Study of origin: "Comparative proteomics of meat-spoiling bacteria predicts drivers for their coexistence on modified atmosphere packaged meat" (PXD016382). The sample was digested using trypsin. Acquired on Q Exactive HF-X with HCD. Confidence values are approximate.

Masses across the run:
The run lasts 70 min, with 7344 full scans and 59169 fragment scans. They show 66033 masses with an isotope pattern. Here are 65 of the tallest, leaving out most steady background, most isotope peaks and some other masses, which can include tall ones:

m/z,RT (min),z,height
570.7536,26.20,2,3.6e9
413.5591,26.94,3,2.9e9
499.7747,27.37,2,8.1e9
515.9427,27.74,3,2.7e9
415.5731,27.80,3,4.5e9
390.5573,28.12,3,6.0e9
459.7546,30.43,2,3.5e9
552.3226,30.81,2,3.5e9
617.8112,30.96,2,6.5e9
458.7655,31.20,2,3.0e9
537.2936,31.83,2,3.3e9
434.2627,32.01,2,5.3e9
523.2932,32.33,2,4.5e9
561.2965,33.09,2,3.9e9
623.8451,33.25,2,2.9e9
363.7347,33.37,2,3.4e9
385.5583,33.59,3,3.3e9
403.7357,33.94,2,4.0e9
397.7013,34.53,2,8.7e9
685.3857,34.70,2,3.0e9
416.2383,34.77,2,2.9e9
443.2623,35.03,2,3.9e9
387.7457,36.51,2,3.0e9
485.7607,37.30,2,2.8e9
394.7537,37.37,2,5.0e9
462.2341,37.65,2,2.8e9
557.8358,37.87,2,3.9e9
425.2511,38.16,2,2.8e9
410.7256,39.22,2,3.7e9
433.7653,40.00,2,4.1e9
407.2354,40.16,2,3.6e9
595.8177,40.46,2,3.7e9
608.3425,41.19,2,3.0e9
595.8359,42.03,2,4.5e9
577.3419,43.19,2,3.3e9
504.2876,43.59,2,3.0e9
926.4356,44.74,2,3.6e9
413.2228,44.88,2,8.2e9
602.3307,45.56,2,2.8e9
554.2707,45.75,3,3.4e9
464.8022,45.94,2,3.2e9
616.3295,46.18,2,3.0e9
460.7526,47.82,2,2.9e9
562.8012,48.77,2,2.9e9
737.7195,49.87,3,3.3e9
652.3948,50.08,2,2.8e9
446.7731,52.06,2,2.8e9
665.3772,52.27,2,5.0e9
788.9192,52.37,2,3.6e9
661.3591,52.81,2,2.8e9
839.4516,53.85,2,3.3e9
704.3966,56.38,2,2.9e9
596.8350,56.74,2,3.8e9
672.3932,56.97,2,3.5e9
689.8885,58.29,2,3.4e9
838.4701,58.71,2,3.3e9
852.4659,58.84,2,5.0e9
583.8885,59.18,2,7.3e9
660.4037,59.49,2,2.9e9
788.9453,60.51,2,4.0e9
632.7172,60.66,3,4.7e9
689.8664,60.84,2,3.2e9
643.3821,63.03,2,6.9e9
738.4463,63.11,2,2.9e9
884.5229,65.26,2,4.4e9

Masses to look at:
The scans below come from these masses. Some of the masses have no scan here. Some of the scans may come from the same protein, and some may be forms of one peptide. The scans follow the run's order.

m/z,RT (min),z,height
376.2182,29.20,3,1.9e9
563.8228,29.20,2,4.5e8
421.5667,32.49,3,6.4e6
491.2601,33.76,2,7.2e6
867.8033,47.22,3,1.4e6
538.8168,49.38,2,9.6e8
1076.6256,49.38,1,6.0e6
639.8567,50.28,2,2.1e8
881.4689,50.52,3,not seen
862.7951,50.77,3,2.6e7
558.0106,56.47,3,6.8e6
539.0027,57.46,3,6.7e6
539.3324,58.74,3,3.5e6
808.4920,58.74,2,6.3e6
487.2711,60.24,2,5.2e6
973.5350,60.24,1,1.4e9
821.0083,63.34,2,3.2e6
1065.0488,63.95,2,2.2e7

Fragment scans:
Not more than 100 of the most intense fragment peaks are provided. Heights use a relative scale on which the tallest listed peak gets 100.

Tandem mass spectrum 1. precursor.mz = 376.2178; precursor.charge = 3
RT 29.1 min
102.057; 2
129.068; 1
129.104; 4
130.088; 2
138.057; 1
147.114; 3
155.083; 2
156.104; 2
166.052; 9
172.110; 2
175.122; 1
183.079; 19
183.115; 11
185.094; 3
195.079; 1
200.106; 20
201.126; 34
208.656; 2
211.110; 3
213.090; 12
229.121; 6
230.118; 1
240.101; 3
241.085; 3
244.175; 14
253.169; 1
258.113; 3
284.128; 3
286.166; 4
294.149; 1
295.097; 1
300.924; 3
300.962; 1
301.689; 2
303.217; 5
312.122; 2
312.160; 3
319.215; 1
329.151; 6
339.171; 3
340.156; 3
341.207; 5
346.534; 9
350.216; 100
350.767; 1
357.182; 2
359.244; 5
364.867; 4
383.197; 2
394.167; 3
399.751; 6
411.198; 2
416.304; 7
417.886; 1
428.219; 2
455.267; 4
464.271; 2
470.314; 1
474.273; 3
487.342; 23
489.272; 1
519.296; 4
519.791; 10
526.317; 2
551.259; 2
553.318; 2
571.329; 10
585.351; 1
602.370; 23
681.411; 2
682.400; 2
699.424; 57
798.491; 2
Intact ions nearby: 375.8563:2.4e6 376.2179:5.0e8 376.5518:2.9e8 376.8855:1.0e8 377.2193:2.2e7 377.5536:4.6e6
Call: AQEVPDAIRK
Estimated confidence: very strong, 99%
Competing matches: nothing close
Fragment assignments: 147.114: y1 +K, 303.217: y2 +R, 416.304: y3 +I, 208.656: y3++, 487.342: y4 +A, 244.175: y4++, 602.370: y5 +D, 301.689: y5++, 699.424: y6 +P, 350.216: y6++, 798.491: y7 +V, 399.751: y7++, 464.271: y8++ +E, 200.106: b2 +AQ, 329.151: b3 +E, 428.219: b4 +V, 129.104: y1-H2O, 130.088: y1-NH3, 470.314: y4-NH3, 681.411: y6-H2O, 682.400: y6-NH3, 341.207: y6-H2O++, 455.267: y8-H2O++, 519.296: y9-H2O++, 519.791: y9-NH3++, 183.079: b2-NH3, 312.122: b3-NH3, 172.110: a2, 185.094: int PD-CO, 201.126: int EV-CO, 211.110: int EV-H2O, 213.090: int PD, 229.121: int EV, 230.118: int QE-CO, 240.101: int QE-H2O, 258.113: int QE, 284.128: int PDA, 312.160: int VPD, 339.171: int QEV-H2O, 357.182: int QEV, 383.197: int VPDA, 553.318: int PDAIR, 102.057: E immonium

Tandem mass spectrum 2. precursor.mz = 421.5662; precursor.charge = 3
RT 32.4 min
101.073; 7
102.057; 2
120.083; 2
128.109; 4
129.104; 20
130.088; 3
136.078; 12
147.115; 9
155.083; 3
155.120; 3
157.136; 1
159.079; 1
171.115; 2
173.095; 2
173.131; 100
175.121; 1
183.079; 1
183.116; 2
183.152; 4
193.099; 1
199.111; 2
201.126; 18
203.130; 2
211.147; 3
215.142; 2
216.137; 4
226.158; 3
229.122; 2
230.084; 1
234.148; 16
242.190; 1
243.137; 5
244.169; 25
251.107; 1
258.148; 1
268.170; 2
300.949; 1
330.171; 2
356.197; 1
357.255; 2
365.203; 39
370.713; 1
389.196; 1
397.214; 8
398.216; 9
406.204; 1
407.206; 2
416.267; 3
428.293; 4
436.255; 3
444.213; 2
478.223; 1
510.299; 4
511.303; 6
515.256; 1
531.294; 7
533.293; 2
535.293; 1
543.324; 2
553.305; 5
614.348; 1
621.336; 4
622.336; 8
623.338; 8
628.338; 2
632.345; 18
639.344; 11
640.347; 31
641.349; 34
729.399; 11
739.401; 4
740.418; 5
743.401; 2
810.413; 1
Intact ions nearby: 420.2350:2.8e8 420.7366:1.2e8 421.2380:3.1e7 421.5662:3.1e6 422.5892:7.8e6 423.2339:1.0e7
Call: SLGSSTPINMVR with an M+1 precursor
Estimated confidence: weak, 45%
Competing matches: something unlisted - weak, 55%
Fragment assignments: 175.121: y1 +R, 729.399: y6, 365.203: y6++, 201.126: b2 +SL, 258.148: b3 +G, 743.401: b8, 183.116: b2-H2O, 515.256: b6-H2O, 173.131: a2

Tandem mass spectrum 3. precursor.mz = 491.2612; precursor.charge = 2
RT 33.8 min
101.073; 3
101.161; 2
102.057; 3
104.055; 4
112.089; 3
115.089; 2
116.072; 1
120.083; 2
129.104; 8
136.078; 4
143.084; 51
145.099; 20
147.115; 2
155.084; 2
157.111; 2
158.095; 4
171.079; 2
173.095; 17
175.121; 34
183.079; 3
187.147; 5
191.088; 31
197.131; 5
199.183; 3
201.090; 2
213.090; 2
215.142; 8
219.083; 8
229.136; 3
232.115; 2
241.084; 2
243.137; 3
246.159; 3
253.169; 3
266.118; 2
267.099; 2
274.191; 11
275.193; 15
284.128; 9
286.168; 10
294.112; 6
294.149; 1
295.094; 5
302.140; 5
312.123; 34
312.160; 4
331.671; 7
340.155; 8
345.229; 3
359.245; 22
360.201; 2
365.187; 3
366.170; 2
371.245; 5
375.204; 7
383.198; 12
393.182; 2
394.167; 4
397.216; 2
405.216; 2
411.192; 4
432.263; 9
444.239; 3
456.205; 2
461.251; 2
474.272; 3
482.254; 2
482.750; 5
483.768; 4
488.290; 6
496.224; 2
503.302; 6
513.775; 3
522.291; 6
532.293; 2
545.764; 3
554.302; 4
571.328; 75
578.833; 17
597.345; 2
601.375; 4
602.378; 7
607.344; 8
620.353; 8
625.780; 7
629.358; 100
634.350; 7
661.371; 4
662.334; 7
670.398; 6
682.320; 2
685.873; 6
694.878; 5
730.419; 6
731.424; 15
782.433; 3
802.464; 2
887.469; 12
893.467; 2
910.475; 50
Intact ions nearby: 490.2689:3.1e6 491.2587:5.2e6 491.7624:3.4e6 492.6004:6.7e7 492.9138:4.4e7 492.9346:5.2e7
Call: AQ(-nh3)EVPDAIR
Estimated confidence: moderate, 70%
Competing matches: something unlisted - very weak, 30%
Fragment assignments: 175.121: y1 +R, 359.245: y3 +AI, 474.272: y4 +D, 571.328: y5 +P, 286.168: y5++, 670.398: y6 +V, 910.475: y8 +Q(-nh3)E, 183.079: b2 +AQ(-nh3), 312.123: b3 +E, 411.192: b4 +V, 157.111: y1-H2O, 158.095: y1-NH3, 554.302: y5-NH3, 294.112: b3-H2O, 295.094: b3-NH3, 393.182: b4-H2O, 394.167: b4-NH3, 155.084: a2, 284.128: a3, 383.198: a4, 482.254: precursor-H2O++, 482.750: precursor-NH3++, 312.160: int VPD, 340.155: int Q(-nh3)EV, 397.216: int PDAI, 102.057: E immonium, 112.089: R-NH3 immonium

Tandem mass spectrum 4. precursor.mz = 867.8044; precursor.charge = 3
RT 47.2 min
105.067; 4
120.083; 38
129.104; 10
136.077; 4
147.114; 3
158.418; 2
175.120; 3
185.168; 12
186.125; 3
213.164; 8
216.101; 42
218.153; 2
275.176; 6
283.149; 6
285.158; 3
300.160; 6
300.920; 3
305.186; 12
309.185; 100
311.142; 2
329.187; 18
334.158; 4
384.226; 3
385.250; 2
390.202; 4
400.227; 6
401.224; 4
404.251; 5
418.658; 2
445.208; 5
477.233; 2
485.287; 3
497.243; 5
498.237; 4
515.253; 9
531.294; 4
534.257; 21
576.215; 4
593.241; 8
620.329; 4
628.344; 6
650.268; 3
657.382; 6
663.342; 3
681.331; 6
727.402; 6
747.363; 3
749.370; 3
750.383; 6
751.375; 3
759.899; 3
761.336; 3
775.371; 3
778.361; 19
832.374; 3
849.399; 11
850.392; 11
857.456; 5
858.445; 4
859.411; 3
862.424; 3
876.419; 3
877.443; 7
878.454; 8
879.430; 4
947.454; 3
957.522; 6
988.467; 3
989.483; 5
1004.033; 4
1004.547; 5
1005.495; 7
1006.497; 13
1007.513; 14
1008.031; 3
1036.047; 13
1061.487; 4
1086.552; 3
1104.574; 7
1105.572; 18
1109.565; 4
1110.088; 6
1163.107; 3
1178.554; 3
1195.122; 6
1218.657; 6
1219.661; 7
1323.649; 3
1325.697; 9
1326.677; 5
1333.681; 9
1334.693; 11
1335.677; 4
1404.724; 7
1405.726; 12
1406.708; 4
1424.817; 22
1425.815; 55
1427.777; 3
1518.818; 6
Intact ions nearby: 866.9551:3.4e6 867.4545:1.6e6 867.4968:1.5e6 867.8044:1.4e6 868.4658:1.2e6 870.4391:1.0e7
Call: VLGNFGGGSVLM(ox)KPAAEGSGVTAGGPVR
Estimated confidence: strong, 90%
Competing matches: nothing close
Fragment assignments: 175.120: y1 +R, 186.125: y3++ +PV, 485.287: y5 +GG, 657.382: y7 +TA, 329.187: y7++, 957.522: y11, 1086.552: y12 +E, 1325.697: y15 +PAA, 663.342: y15++, 727.402: y16++ +K, 857.456: y18++ +LM(ox), 1007.513: y22++, 1036.047: y23++ +G, 1109.565: y24++ +F, 1195.122: y26++ +GN, 213.164: b2 +VL, 384.226: b4 +GN, 531.294: b5 +F, 1163.107: y26-CH4SO++, 185.168: a2, 120.083: F immonium
Likely interfering peptide: SQLADIVQQESEVSAK, charge 2, m/z 866.45; its peaks: 147.114: y1, 216.101: b2, 218.153: y2, 305.186: y3, 404.251: y4, 515.253: b5, 620.329: y6, 749.370: y7, 1005.495: y9

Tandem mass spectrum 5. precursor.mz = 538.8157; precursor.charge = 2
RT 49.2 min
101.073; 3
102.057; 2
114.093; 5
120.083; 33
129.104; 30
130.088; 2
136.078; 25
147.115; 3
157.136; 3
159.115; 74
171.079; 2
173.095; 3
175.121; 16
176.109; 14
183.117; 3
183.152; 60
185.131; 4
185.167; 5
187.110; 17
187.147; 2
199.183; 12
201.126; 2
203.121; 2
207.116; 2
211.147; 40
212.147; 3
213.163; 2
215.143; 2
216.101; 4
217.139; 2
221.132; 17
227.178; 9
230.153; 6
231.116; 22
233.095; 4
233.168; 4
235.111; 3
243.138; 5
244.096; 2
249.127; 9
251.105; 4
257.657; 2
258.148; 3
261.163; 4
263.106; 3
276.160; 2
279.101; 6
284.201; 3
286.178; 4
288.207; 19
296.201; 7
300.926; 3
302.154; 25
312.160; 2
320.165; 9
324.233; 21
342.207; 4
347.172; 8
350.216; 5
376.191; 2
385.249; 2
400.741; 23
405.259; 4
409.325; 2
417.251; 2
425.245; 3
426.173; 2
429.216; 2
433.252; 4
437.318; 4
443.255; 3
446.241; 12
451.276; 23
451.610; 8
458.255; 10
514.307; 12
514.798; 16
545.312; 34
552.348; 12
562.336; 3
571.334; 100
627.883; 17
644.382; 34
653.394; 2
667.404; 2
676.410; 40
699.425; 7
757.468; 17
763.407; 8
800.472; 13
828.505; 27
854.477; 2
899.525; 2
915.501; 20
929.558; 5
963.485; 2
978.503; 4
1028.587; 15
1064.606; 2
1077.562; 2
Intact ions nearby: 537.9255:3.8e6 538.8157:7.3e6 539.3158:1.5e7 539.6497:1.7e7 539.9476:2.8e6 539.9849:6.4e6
Call: FTALVVVGDR
Estimated confidence: very strong, 99%
Competing matches: nothing close
Fragment assignments: 175.121: y1 +R, 347.172: y3 +GD, 446.241: y4 +V, 545.312: y5 +V, 644.382: y6 +V, 757.468: y7 +L, 828.505: y8 +A, 929.558: y9 +T, 249.127: b2 +FT, 320.165: b3 +A, 433.252: b4 +L, 429.216: y4-NH3, 231.116: b2-H2O, 302.154: b3-H2O, 514.307: b5-H2O, 221.132: a2, 284.201: int ALV, 286.178: int TAL, 385.249: int TALV, 120.083: F immonium

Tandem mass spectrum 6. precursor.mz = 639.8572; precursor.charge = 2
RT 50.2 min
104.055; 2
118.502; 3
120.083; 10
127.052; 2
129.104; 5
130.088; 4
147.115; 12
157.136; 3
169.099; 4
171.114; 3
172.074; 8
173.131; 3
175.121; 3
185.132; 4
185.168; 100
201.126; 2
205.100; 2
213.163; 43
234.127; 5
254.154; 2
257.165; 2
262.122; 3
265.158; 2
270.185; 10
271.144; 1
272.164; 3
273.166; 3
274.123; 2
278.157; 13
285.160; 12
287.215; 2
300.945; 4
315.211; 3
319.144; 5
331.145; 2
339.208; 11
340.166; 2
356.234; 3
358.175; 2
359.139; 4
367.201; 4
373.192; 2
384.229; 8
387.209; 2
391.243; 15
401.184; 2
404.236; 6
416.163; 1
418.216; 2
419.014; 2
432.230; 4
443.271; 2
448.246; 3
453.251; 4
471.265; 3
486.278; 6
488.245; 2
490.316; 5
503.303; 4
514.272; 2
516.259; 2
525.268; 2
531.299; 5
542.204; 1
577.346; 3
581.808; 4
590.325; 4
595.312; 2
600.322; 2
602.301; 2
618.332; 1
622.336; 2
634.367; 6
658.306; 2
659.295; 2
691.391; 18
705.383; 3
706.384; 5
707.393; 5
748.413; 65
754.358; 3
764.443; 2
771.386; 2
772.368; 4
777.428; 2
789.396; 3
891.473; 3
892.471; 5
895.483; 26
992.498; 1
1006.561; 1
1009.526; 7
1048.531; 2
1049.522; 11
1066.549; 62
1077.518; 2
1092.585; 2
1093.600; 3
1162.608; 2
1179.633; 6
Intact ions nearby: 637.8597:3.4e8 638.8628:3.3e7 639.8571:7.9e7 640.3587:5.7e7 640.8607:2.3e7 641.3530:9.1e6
Against scan 4, the neutral mass is about 1322.69 Da lighter. Shared peaks include that scan's b2, b4 and b5.
Call: VLGNFGGGSVLMK
Estimated confidence: very strong, 99%
Competing matches: nothing close
Fragment assignments: 147.115: y1 +K, 278.157: y2 +M, 391.243: y3 +L, 490.316: y4 +V, 577.346: y5 +S, 634.367: y6 +G, 691.391: y7 +G, 748.413: y8 +G, 895.483: y9 +F, 448.246: y9++, 1009.526: y10 +N, 1066.549: y11 +G, 1179.633: y12 +L, 590.325: y12++, 213.163: b2 +VL, 270.185: b3 +G, 384.229: b4 +N, 531.299: b5 +F, 789.396: b9, 129.104: y1-H2O, 130.088: y1-NH3, 992.498: y10-NH3, 1048.531: y11-H2O, 1049.522: y11-NH3, 525.268: y11-NH3++, 1162.608: y12-NH3, 581.808: y12-NH3++, 367.201: b4-NH3, 514.272: b5-NH3, 771.386: b9-H2O, 772.368: b9-NH3, 185.168: a2, 356.234: a4, 503.303: a5, 171.114: int LG, 172.074: int GN, 205.100: int FG, 234.127: int NF-CO, 262.122: int NF, 285.160: int LGN, 319.144: int GNF, 432.230: int LGNF, 104.055: M immonium, 120.083: F immonium

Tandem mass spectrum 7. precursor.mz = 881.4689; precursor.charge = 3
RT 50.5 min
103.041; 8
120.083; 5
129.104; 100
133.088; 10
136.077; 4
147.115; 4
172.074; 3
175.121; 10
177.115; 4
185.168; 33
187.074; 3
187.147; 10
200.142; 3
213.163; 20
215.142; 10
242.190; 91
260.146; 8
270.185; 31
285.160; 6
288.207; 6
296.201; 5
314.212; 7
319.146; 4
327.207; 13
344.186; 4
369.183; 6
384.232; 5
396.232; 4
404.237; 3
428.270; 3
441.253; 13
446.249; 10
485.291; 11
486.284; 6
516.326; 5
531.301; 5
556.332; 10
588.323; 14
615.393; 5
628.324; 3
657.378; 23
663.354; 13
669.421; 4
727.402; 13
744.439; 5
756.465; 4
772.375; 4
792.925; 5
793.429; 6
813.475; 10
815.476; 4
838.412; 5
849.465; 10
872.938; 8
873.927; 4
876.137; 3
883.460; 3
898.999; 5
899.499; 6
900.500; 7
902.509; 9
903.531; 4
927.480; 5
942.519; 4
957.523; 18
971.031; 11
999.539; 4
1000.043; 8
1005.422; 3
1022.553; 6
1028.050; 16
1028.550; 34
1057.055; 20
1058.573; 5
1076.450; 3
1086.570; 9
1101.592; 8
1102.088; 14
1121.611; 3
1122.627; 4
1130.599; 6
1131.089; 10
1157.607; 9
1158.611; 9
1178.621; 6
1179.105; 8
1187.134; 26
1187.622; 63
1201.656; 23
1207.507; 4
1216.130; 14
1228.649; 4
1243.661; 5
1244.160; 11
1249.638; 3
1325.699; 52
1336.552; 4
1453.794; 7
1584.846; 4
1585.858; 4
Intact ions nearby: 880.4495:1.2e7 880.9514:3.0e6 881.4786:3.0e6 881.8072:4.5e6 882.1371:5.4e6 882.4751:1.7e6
Against scan 4, this peptide measures about 40.99 Da heavier. Shared peaks include that scan's y1, y5, y7, y11, y12, y15, y15++ and y16++.
Call: (cam)-VLGNFGGGSVLMKPAAEGSGVTAGGPVR
Estimated confidence: strong, 90%
Competing matches: nothing close
Fragment assignments: 175.121: y1 +R, 428.270: y4 +GPV, 485.291: y5 +G, 556.332: y6 +A, 657.378: y7 +T, 813.475: y9 +GV, 900.500: y10 +S, 957.523: y11 +G, 1086.570: y12 +E, 1157.607: y13 +A, 1228.649: y14 +A, 1325.699: y15 +P, 663.354: y15++, 1453.794: y16 +K, 727.402: y16++, 1584.846: y17 +M, 792.925: y17++, 849.465: y18++ +L, 898.999: y19++ +V, 942.519: y20++ +S, 971.031: y21++ +G, 999.539: y22++ +G, 1028.050: y23++ +G, 1101.592: y24++ +F, 1158.611: y25++ +N, 1243.661: y27++ +LG, 270.185: b2 +(cam)-VL, 327.207: b3 +G, 441.253: b4 +N, 588.323: b5 +F, 1058.573: b11, 628.324: b6-NH3, 927.480: b10-H2O, 129.104: a1, 242.190: a2, 172.074: int GN, 185.168: int VL-CO, 187.074: int EG, 213.163: int VL, 260.146: int MK, 285.160: int LGN, 319.146: int GNF, 369.183: int PAAE, 120.083: F immonium, 793.429: y17++ isotope, 899.499: y19++ isotope, 1000.043: y22++ isotope, 1028.550: y23++ isotope, 1102.088: y24++ isotope, 1244.160: y27++ isotope, 1585.858: y17 isotope

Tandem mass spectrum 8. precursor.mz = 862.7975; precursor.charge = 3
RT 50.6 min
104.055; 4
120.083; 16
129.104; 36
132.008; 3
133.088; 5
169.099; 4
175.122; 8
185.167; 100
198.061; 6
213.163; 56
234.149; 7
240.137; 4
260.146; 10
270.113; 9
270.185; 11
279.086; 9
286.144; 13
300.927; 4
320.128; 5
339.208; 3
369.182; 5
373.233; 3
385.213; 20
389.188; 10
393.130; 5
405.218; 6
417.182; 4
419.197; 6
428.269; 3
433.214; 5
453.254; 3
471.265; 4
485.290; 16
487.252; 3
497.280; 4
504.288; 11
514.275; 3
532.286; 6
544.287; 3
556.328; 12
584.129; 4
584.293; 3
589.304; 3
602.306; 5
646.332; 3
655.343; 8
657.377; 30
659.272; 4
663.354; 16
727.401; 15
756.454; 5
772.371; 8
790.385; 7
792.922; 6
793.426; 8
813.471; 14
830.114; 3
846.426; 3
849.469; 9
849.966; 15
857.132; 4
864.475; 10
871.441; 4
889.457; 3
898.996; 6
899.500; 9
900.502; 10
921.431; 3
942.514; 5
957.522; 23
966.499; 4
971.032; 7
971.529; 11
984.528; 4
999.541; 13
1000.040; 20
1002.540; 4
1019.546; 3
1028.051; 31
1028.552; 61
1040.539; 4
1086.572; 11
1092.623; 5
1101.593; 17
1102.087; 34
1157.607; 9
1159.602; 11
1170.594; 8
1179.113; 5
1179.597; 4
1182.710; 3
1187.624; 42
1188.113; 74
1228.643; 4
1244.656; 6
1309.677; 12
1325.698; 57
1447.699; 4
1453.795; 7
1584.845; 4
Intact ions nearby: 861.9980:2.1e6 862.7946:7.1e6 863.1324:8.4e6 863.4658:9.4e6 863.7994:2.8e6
Relative to scan 7, this peptide measures about 56.01 Da lighter. The peaks in common include scan 7's y17++, y18++, y19++, y20++, y21++, y22++, y23++ and y24++. Moved by the same mass: scan 7's b11 to 1002.540.
Call: VLGN(deam)FGGGSVLMKPAAEGSGVTAGGPVR
Estimated confidence: very strong, 99%
Competing matches: nothing close
Fragment assignments: 175.122: y1 +R, 428.269: y4 +GPV, 485.290: y5 +G, 556.328: y6 +A, 657.377: y7 +T, 756.454: y8 +V, 813.471: y9 +G, 900.502: y10 +S, 957.522: y11 +G, 1086.572: y12 +E, 1157.607: y13 +A, 1228.643: y14 +A, 1325.698: y15 +P, 663.354: y15++, 1453.795: y16 +K, 727.401: y16++, 1584.845: y17 +M, 792.922: y17++, 849.469: y18++ +L, 898.996: y19++ +V, 942.514: y20++ +S, 971.032: y21++ +G, 999.541: y22++ +G, 1028.051: y23++ +G, 1101.593: y24++ +F, 213.163: b2 +VL, 270.185: b3 +G, 385.213: b4 +N(deam), 532.286: b5 +F, 589.304: b6 +G, 646.332: b7 +G, 790.385: b9 +GS, 889.457: b10 +V, 1002.540: b11 +L, 1019.546: y23-NH3++, 514.275: b5-H2O, 772.371: b9-H2O, 871.441: b10-H2O, 984.528: b11-H2O, 1244.656: b13-NH3, 185.167: a2, 504.288: a5, 169.099: int PA, 240.137: int PAA, 260.146: int MK, 286.144: int LGN(deam), 320.128: int GN(deam)F, 369.182: int PAAE, 373.233: int LMK, 433.214: int LGN(deam)F, 104.055: M immonium, 120.083: F immonium, 793.426: y17++ isotope, 849.966: y18++ isotope, 899.500: y19++ isotope, 971.529: y21++ isotope, 1000.040: y22++ isotope, 1028.552: y23++ isotope, 1102.087: y24++ isotope

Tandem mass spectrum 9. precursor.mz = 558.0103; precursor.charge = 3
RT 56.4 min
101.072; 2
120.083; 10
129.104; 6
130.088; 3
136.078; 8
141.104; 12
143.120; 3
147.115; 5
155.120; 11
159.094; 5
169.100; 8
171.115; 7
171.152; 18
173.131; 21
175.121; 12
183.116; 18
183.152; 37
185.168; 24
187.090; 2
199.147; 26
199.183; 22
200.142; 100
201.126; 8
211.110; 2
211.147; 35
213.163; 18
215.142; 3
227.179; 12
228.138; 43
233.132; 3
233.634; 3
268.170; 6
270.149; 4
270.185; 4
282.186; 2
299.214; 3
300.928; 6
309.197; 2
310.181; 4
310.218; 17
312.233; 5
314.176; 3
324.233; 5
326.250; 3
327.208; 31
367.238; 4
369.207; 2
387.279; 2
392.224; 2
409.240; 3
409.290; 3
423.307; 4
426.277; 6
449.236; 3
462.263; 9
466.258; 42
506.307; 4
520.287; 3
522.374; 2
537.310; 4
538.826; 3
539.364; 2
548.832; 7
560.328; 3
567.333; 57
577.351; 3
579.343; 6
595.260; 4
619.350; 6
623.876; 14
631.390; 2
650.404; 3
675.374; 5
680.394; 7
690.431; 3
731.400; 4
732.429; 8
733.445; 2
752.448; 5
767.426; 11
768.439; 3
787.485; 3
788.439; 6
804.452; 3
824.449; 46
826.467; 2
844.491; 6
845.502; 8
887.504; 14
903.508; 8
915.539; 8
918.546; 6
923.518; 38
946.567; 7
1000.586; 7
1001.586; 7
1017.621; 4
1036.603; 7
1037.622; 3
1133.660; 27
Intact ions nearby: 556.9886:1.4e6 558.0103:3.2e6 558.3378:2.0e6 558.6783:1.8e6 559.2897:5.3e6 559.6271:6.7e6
Call: NLVVLPIVGSTIPH(cam)R
Estimated confidence: moderate, 75%
Competing matches: something unlisted - very weak, 25%
Fragment assignments: 175.121: y1 +R, 369.207: y2 +H(cam), 466.258: y3 +P, 233.634: y3++, 579.343: y4 +I, 680.394: y5 +T, 767.426: y6 +S, 824.449: y7 +G, 923.518: y8 +V, 462.263: y8++, 1036.603: y9 +I, 1133.660: y10 +P, 567.333: y10++, 623.876: y11++ +L, 228.138: b2 +NL, 327.208: b3 +V, 426.277: b4 +V, 539.364: b5 +L, 449.236: y3-NH3, 211.110: b2-NH3, 309.197: b3-H2O, 310.181: b3-NH3, 200.142: a2, 299.214: a3, 171.152: int VV-CO, 183.152: int LP-CO, 185.168: int LV-CO, 199.147: int VV, 211.147: int LP, 213.163: int LV, 215.142: int TI, 270.185: int IVG, 310.218: int VLP, 312.233: int LVV, 324.233: int LPI, 367.238: int PIVG, 409.290: int VVLP

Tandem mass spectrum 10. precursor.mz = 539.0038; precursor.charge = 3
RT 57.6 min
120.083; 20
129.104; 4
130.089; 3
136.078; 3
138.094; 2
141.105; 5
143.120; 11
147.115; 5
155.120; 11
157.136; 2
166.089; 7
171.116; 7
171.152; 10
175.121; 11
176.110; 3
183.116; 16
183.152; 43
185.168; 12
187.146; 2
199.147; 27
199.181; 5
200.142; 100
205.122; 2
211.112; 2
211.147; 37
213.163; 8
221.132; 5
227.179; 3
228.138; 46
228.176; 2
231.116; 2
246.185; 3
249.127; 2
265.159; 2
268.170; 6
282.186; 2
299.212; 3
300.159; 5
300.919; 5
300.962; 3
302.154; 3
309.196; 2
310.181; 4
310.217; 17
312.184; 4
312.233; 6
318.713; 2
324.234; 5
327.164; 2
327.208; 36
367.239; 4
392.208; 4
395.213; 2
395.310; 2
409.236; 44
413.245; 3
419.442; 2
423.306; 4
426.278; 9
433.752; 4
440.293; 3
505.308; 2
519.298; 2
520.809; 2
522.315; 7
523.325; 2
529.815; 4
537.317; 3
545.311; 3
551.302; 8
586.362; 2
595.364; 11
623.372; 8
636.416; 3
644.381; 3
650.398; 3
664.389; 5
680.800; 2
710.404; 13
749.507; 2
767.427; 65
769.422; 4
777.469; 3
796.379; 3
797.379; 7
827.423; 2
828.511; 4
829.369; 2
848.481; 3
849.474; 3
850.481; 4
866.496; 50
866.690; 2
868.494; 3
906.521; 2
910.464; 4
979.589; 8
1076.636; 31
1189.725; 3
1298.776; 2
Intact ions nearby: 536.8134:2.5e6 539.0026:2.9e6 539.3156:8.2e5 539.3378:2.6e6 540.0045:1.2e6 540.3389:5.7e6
Call: NLVVLPIVGSTIPHR
Estimated confidence: very strong, 99%
Competing matches: nothing close
Fragment assignments: 175.121: y1 +R, 312.184: y2 +H, 409.236: y3 +P, 205.122: y3++, 623.372: y5 +TI, 710.404: y6 +S, 767.427: y7 +G, 866.496: y8 +V, 433.752: y8++, 979.589: y9 +I, 1076.636: y10 +P, 1189.725: y11 +L, 595.364: y11++, 228.138: b2 +NL, 327.208: b3 +V, 426.278: b4 +V, 636.416: b6 +LP, 749.507: b7 +I, 392.208: y3-NH3, 848.481: y8-H2O, 849.474: y8-NH3, 529.815: y10-H2O++, 586.362: y11-H2O++, 211.112: b2-NH3, 309.196: b3-H2O, 310.181: b3-NH3, 200.142: a2, 299.212: a3, 171.152: int VV-CO, 183.152: int LP-CO, 185.168: int LV-CO, 199.147: int VV, 211.147: int LP, 213.163: int LV, 310.217: int VLP, 312.233: int LVV, 324.234: int LPI, 367.239: int PIVG, 423.306: int VLPI

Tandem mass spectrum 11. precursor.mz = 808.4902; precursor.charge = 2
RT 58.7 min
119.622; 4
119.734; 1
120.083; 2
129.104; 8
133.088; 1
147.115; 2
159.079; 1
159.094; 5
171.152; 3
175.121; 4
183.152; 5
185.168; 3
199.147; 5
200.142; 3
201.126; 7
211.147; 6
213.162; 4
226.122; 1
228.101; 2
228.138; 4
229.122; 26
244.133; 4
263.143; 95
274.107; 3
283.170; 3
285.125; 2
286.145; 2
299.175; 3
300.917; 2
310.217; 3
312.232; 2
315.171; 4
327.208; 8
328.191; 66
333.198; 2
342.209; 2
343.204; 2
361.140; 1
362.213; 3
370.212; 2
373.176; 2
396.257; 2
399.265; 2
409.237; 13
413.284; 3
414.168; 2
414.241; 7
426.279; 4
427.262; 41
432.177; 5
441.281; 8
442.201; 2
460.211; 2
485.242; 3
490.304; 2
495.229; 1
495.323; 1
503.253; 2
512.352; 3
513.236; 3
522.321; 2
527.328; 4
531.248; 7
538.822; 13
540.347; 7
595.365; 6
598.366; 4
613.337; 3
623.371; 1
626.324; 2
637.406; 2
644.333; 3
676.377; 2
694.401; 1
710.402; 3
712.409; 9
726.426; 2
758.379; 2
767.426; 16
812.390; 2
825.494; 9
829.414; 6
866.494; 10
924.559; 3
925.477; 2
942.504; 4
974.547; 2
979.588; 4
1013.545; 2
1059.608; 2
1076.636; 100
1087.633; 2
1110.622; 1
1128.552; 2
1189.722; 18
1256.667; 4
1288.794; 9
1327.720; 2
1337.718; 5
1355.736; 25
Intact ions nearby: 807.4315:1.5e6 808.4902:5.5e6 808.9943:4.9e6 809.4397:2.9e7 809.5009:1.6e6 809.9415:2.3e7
Compared with scan 10, the neutral mass is about 0.98 Da heavier. Recurring here: scan 10's y5, y6, y7, y8, y9, y10, y11 and y11++. Moved by the same mass: scan 10's b2 to 229.122, b3 to 328.191, b4 to 427.262, b6 to 637.406.
Call: N(deam)LVVLPIVGSTIPHR
Estimated confidence: very strong, 98%
Competing matches: nothing close
Fragment assignments: 175.121: y1 +R, 409.237: y3 +PH, 522.321: y4 +I, 623.371: y5 +T, 710.402: y6 +S, 767.426: y7 +G, 866.494: y8 +V, 979.588: y9 +I, 1076.636: y10 +P, 538.822: y10++, 1189.722: y11 +L, 595.365: y11++, 1288.794: y12 +V, 229.122: b2 +N(deam)L, 328.191: b3 +V, 427.262: b4 +V, 540.347: b5 +L, 637.406: b6 +P, 1059.608: y10-NH3, 201.126: a2, 399.265: a4, 512.352: a5, 171.152: int VV-CO, 183.152: int LP-CO, 185.168: int LV-CO, 199.147: int VV, 211.147: int LP, 213.162: int LV, 226.122: int VGS-H2O, 244.133: int VGS, 310.217: int VLP, 312.232: int LVV

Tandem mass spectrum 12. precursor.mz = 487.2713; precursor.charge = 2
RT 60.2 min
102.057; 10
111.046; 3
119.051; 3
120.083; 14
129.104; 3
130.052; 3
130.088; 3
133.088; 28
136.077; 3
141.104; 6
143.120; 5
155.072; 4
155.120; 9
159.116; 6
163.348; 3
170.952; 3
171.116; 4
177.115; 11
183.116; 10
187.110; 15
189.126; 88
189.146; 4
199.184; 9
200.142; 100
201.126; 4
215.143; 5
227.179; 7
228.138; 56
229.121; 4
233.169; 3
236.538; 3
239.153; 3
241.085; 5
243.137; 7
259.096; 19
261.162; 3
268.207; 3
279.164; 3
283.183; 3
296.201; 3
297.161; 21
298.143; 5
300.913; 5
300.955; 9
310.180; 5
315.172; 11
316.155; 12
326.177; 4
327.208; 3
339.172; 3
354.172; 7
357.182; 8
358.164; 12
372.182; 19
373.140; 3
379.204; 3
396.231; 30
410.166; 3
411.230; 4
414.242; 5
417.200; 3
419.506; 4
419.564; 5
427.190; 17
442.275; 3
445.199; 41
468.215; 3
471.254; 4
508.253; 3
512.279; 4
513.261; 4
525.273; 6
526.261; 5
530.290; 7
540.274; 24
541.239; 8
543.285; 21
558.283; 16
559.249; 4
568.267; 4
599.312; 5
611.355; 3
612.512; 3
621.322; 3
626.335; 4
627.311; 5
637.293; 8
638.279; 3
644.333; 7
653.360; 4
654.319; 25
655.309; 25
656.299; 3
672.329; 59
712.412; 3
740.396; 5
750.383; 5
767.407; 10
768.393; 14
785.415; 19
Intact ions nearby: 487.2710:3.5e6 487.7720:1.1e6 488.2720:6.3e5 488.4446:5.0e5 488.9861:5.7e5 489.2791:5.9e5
Call: NISVEELLG
Estimated confidence: very strong, 99%
Competing matches: nothing close
Fragment assignments: 189.126: y2 +LG, 228.138: b2 +NI, 315.172: b3 +S, 414.242: b4 +V, 543.285: b5 +E, 672.329: b6 +E, 785.415: b7 +L, 171.116: y2-H2O, 297.161: b3-H2O, 298.143: b3-NH3, 396.231: b4-H2O, 525.273: b5-H2O, 526.261: b5-NH3, 654.319: b6-H2O, 655.309: b6-NH3, 767.407: b7-H2O, 768.393: b7-NH3, 200.142: a2, 644.333: a6, 159.116: int SV-CO, 183.116: int IS-H2O, 187.110: int SV, 199.184: int LL-CO, 201.126: int IS, 215.143: int EL-CO, 227.179: int LL, 229.121: int VE, 241.085: int EE-H2O, 243.137: int EL, 259.096: int EE, 316.155: int SVE, 354.172: int EEL-H2O, 358.164: int VEE, 372.182: int EEL, 445.199: int SVEE, 471.254: int VEEL, 102.057: E immonium

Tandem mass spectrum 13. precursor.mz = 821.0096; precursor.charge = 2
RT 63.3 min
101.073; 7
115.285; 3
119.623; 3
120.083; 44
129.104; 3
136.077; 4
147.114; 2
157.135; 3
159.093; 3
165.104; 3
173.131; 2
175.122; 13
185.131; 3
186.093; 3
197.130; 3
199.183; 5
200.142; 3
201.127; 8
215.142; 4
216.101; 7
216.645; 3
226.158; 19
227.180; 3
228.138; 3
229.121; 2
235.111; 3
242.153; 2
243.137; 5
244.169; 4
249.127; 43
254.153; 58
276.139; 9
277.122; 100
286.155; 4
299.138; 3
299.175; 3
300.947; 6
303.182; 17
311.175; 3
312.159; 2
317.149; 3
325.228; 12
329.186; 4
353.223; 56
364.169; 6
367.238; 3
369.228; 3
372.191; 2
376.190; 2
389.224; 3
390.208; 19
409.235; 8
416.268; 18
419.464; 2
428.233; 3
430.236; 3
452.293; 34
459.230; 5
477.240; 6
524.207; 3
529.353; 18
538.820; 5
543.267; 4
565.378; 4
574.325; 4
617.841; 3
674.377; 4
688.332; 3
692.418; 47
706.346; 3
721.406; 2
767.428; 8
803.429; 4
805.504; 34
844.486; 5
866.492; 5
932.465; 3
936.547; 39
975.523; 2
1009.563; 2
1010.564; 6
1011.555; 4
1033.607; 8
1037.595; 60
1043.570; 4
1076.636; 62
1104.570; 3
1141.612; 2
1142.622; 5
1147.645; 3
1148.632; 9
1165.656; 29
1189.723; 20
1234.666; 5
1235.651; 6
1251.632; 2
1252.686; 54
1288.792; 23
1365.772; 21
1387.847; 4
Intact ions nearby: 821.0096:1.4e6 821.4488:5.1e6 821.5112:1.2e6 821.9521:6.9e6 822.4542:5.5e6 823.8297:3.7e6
Against scan 10, the neutral mass is about 26.02 Da heavier. The peaks in common include scan 10's y1, y3, y7, y8, y10 and y11. Moved by the same mass: that scan's b2 to 254.153, b3 to 353.223, b4 to 452.293.
Call: (+26)-NLVVLPIVGSTIPHR
Estimated confidence: moderate, 70%
Competing matches: something unlisted - very weak, 30%
Fragment assignments: 175.122: y1 +R, 409.235: y3 +PH, 767.428: y7, 866.492: y8 +V, 1076.636: y10 +PI, 538.820: y10++, 1189.723: y11 +L, 1288.792: y12 +V, 1387.847: y13 +V, 254.153: b2 +(+26)-NL, 353.223: b3 +V, 452.293: b4 +V, 565.378: b5 +L, 226.158: a2, 325.228: a3, 367.238: int PIVG

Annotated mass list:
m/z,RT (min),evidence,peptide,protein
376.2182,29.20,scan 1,AQEVPDAIRK,rpsE
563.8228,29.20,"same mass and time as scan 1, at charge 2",AQEVPDAIRK,rpsE
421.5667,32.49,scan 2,SLGSSTPINMVR with an M+1 precursor (only a guess),"rpsE, if the peptide is right"
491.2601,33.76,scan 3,AQ(-nh3)EVPDAIR (uncertain),"rpsE, if the peptide is right"
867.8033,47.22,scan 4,VLGNFGGGSVLM(ox)KPAAEGSGVTAGGPVR,rpsE
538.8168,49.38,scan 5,FTALVVVGDR,rpsE
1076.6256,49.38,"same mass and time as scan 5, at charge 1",FTALVVVGDR,rpsE
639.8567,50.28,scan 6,VLGNFGGGSVLMK,rpsE
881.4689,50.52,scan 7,(cam)-VLGNFGGGSVLMKPAAEGSGVTAGGPVR,rpsE
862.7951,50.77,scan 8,VLGN(deam)FGGGSVLMKPAAEGSGVTAGGPVR,rpsE
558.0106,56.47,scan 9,NLVVLPIVGSTIPH(cam)R (uncertain),"rpsE, if the peptide is right"
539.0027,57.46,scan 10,NLVVLPIVGSTIPHR,rpsE
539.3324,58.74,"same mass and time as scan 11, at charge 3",N(deam)LVVLPIVGSTIPHR,rpsE
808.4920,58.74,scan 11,N(deam)LVVLPIVGSTIPHR,rpsE
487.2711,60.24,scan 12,NISVEELLG,rpsE
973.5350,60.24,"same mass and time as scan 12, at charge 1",NISVEELLG,rpsE
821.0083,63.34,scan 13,(+26)-NLVVLPIVGSTIPHR (uncertain),"rpsE, if the peptide is right"
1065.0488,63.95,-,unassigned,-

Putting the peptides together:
- Scans 1, 4, 5, 6, 7, 8, 10, 11 and 12: 6 peptides of Small ribosomal subunit protein uS5 (rpsE, A0A1D2L5F4). These scans cover residues 34-43, 54-63, 71-113 and 159-167 of its 167 residues. Scans 2, 3, 9 and 13 may belong here too.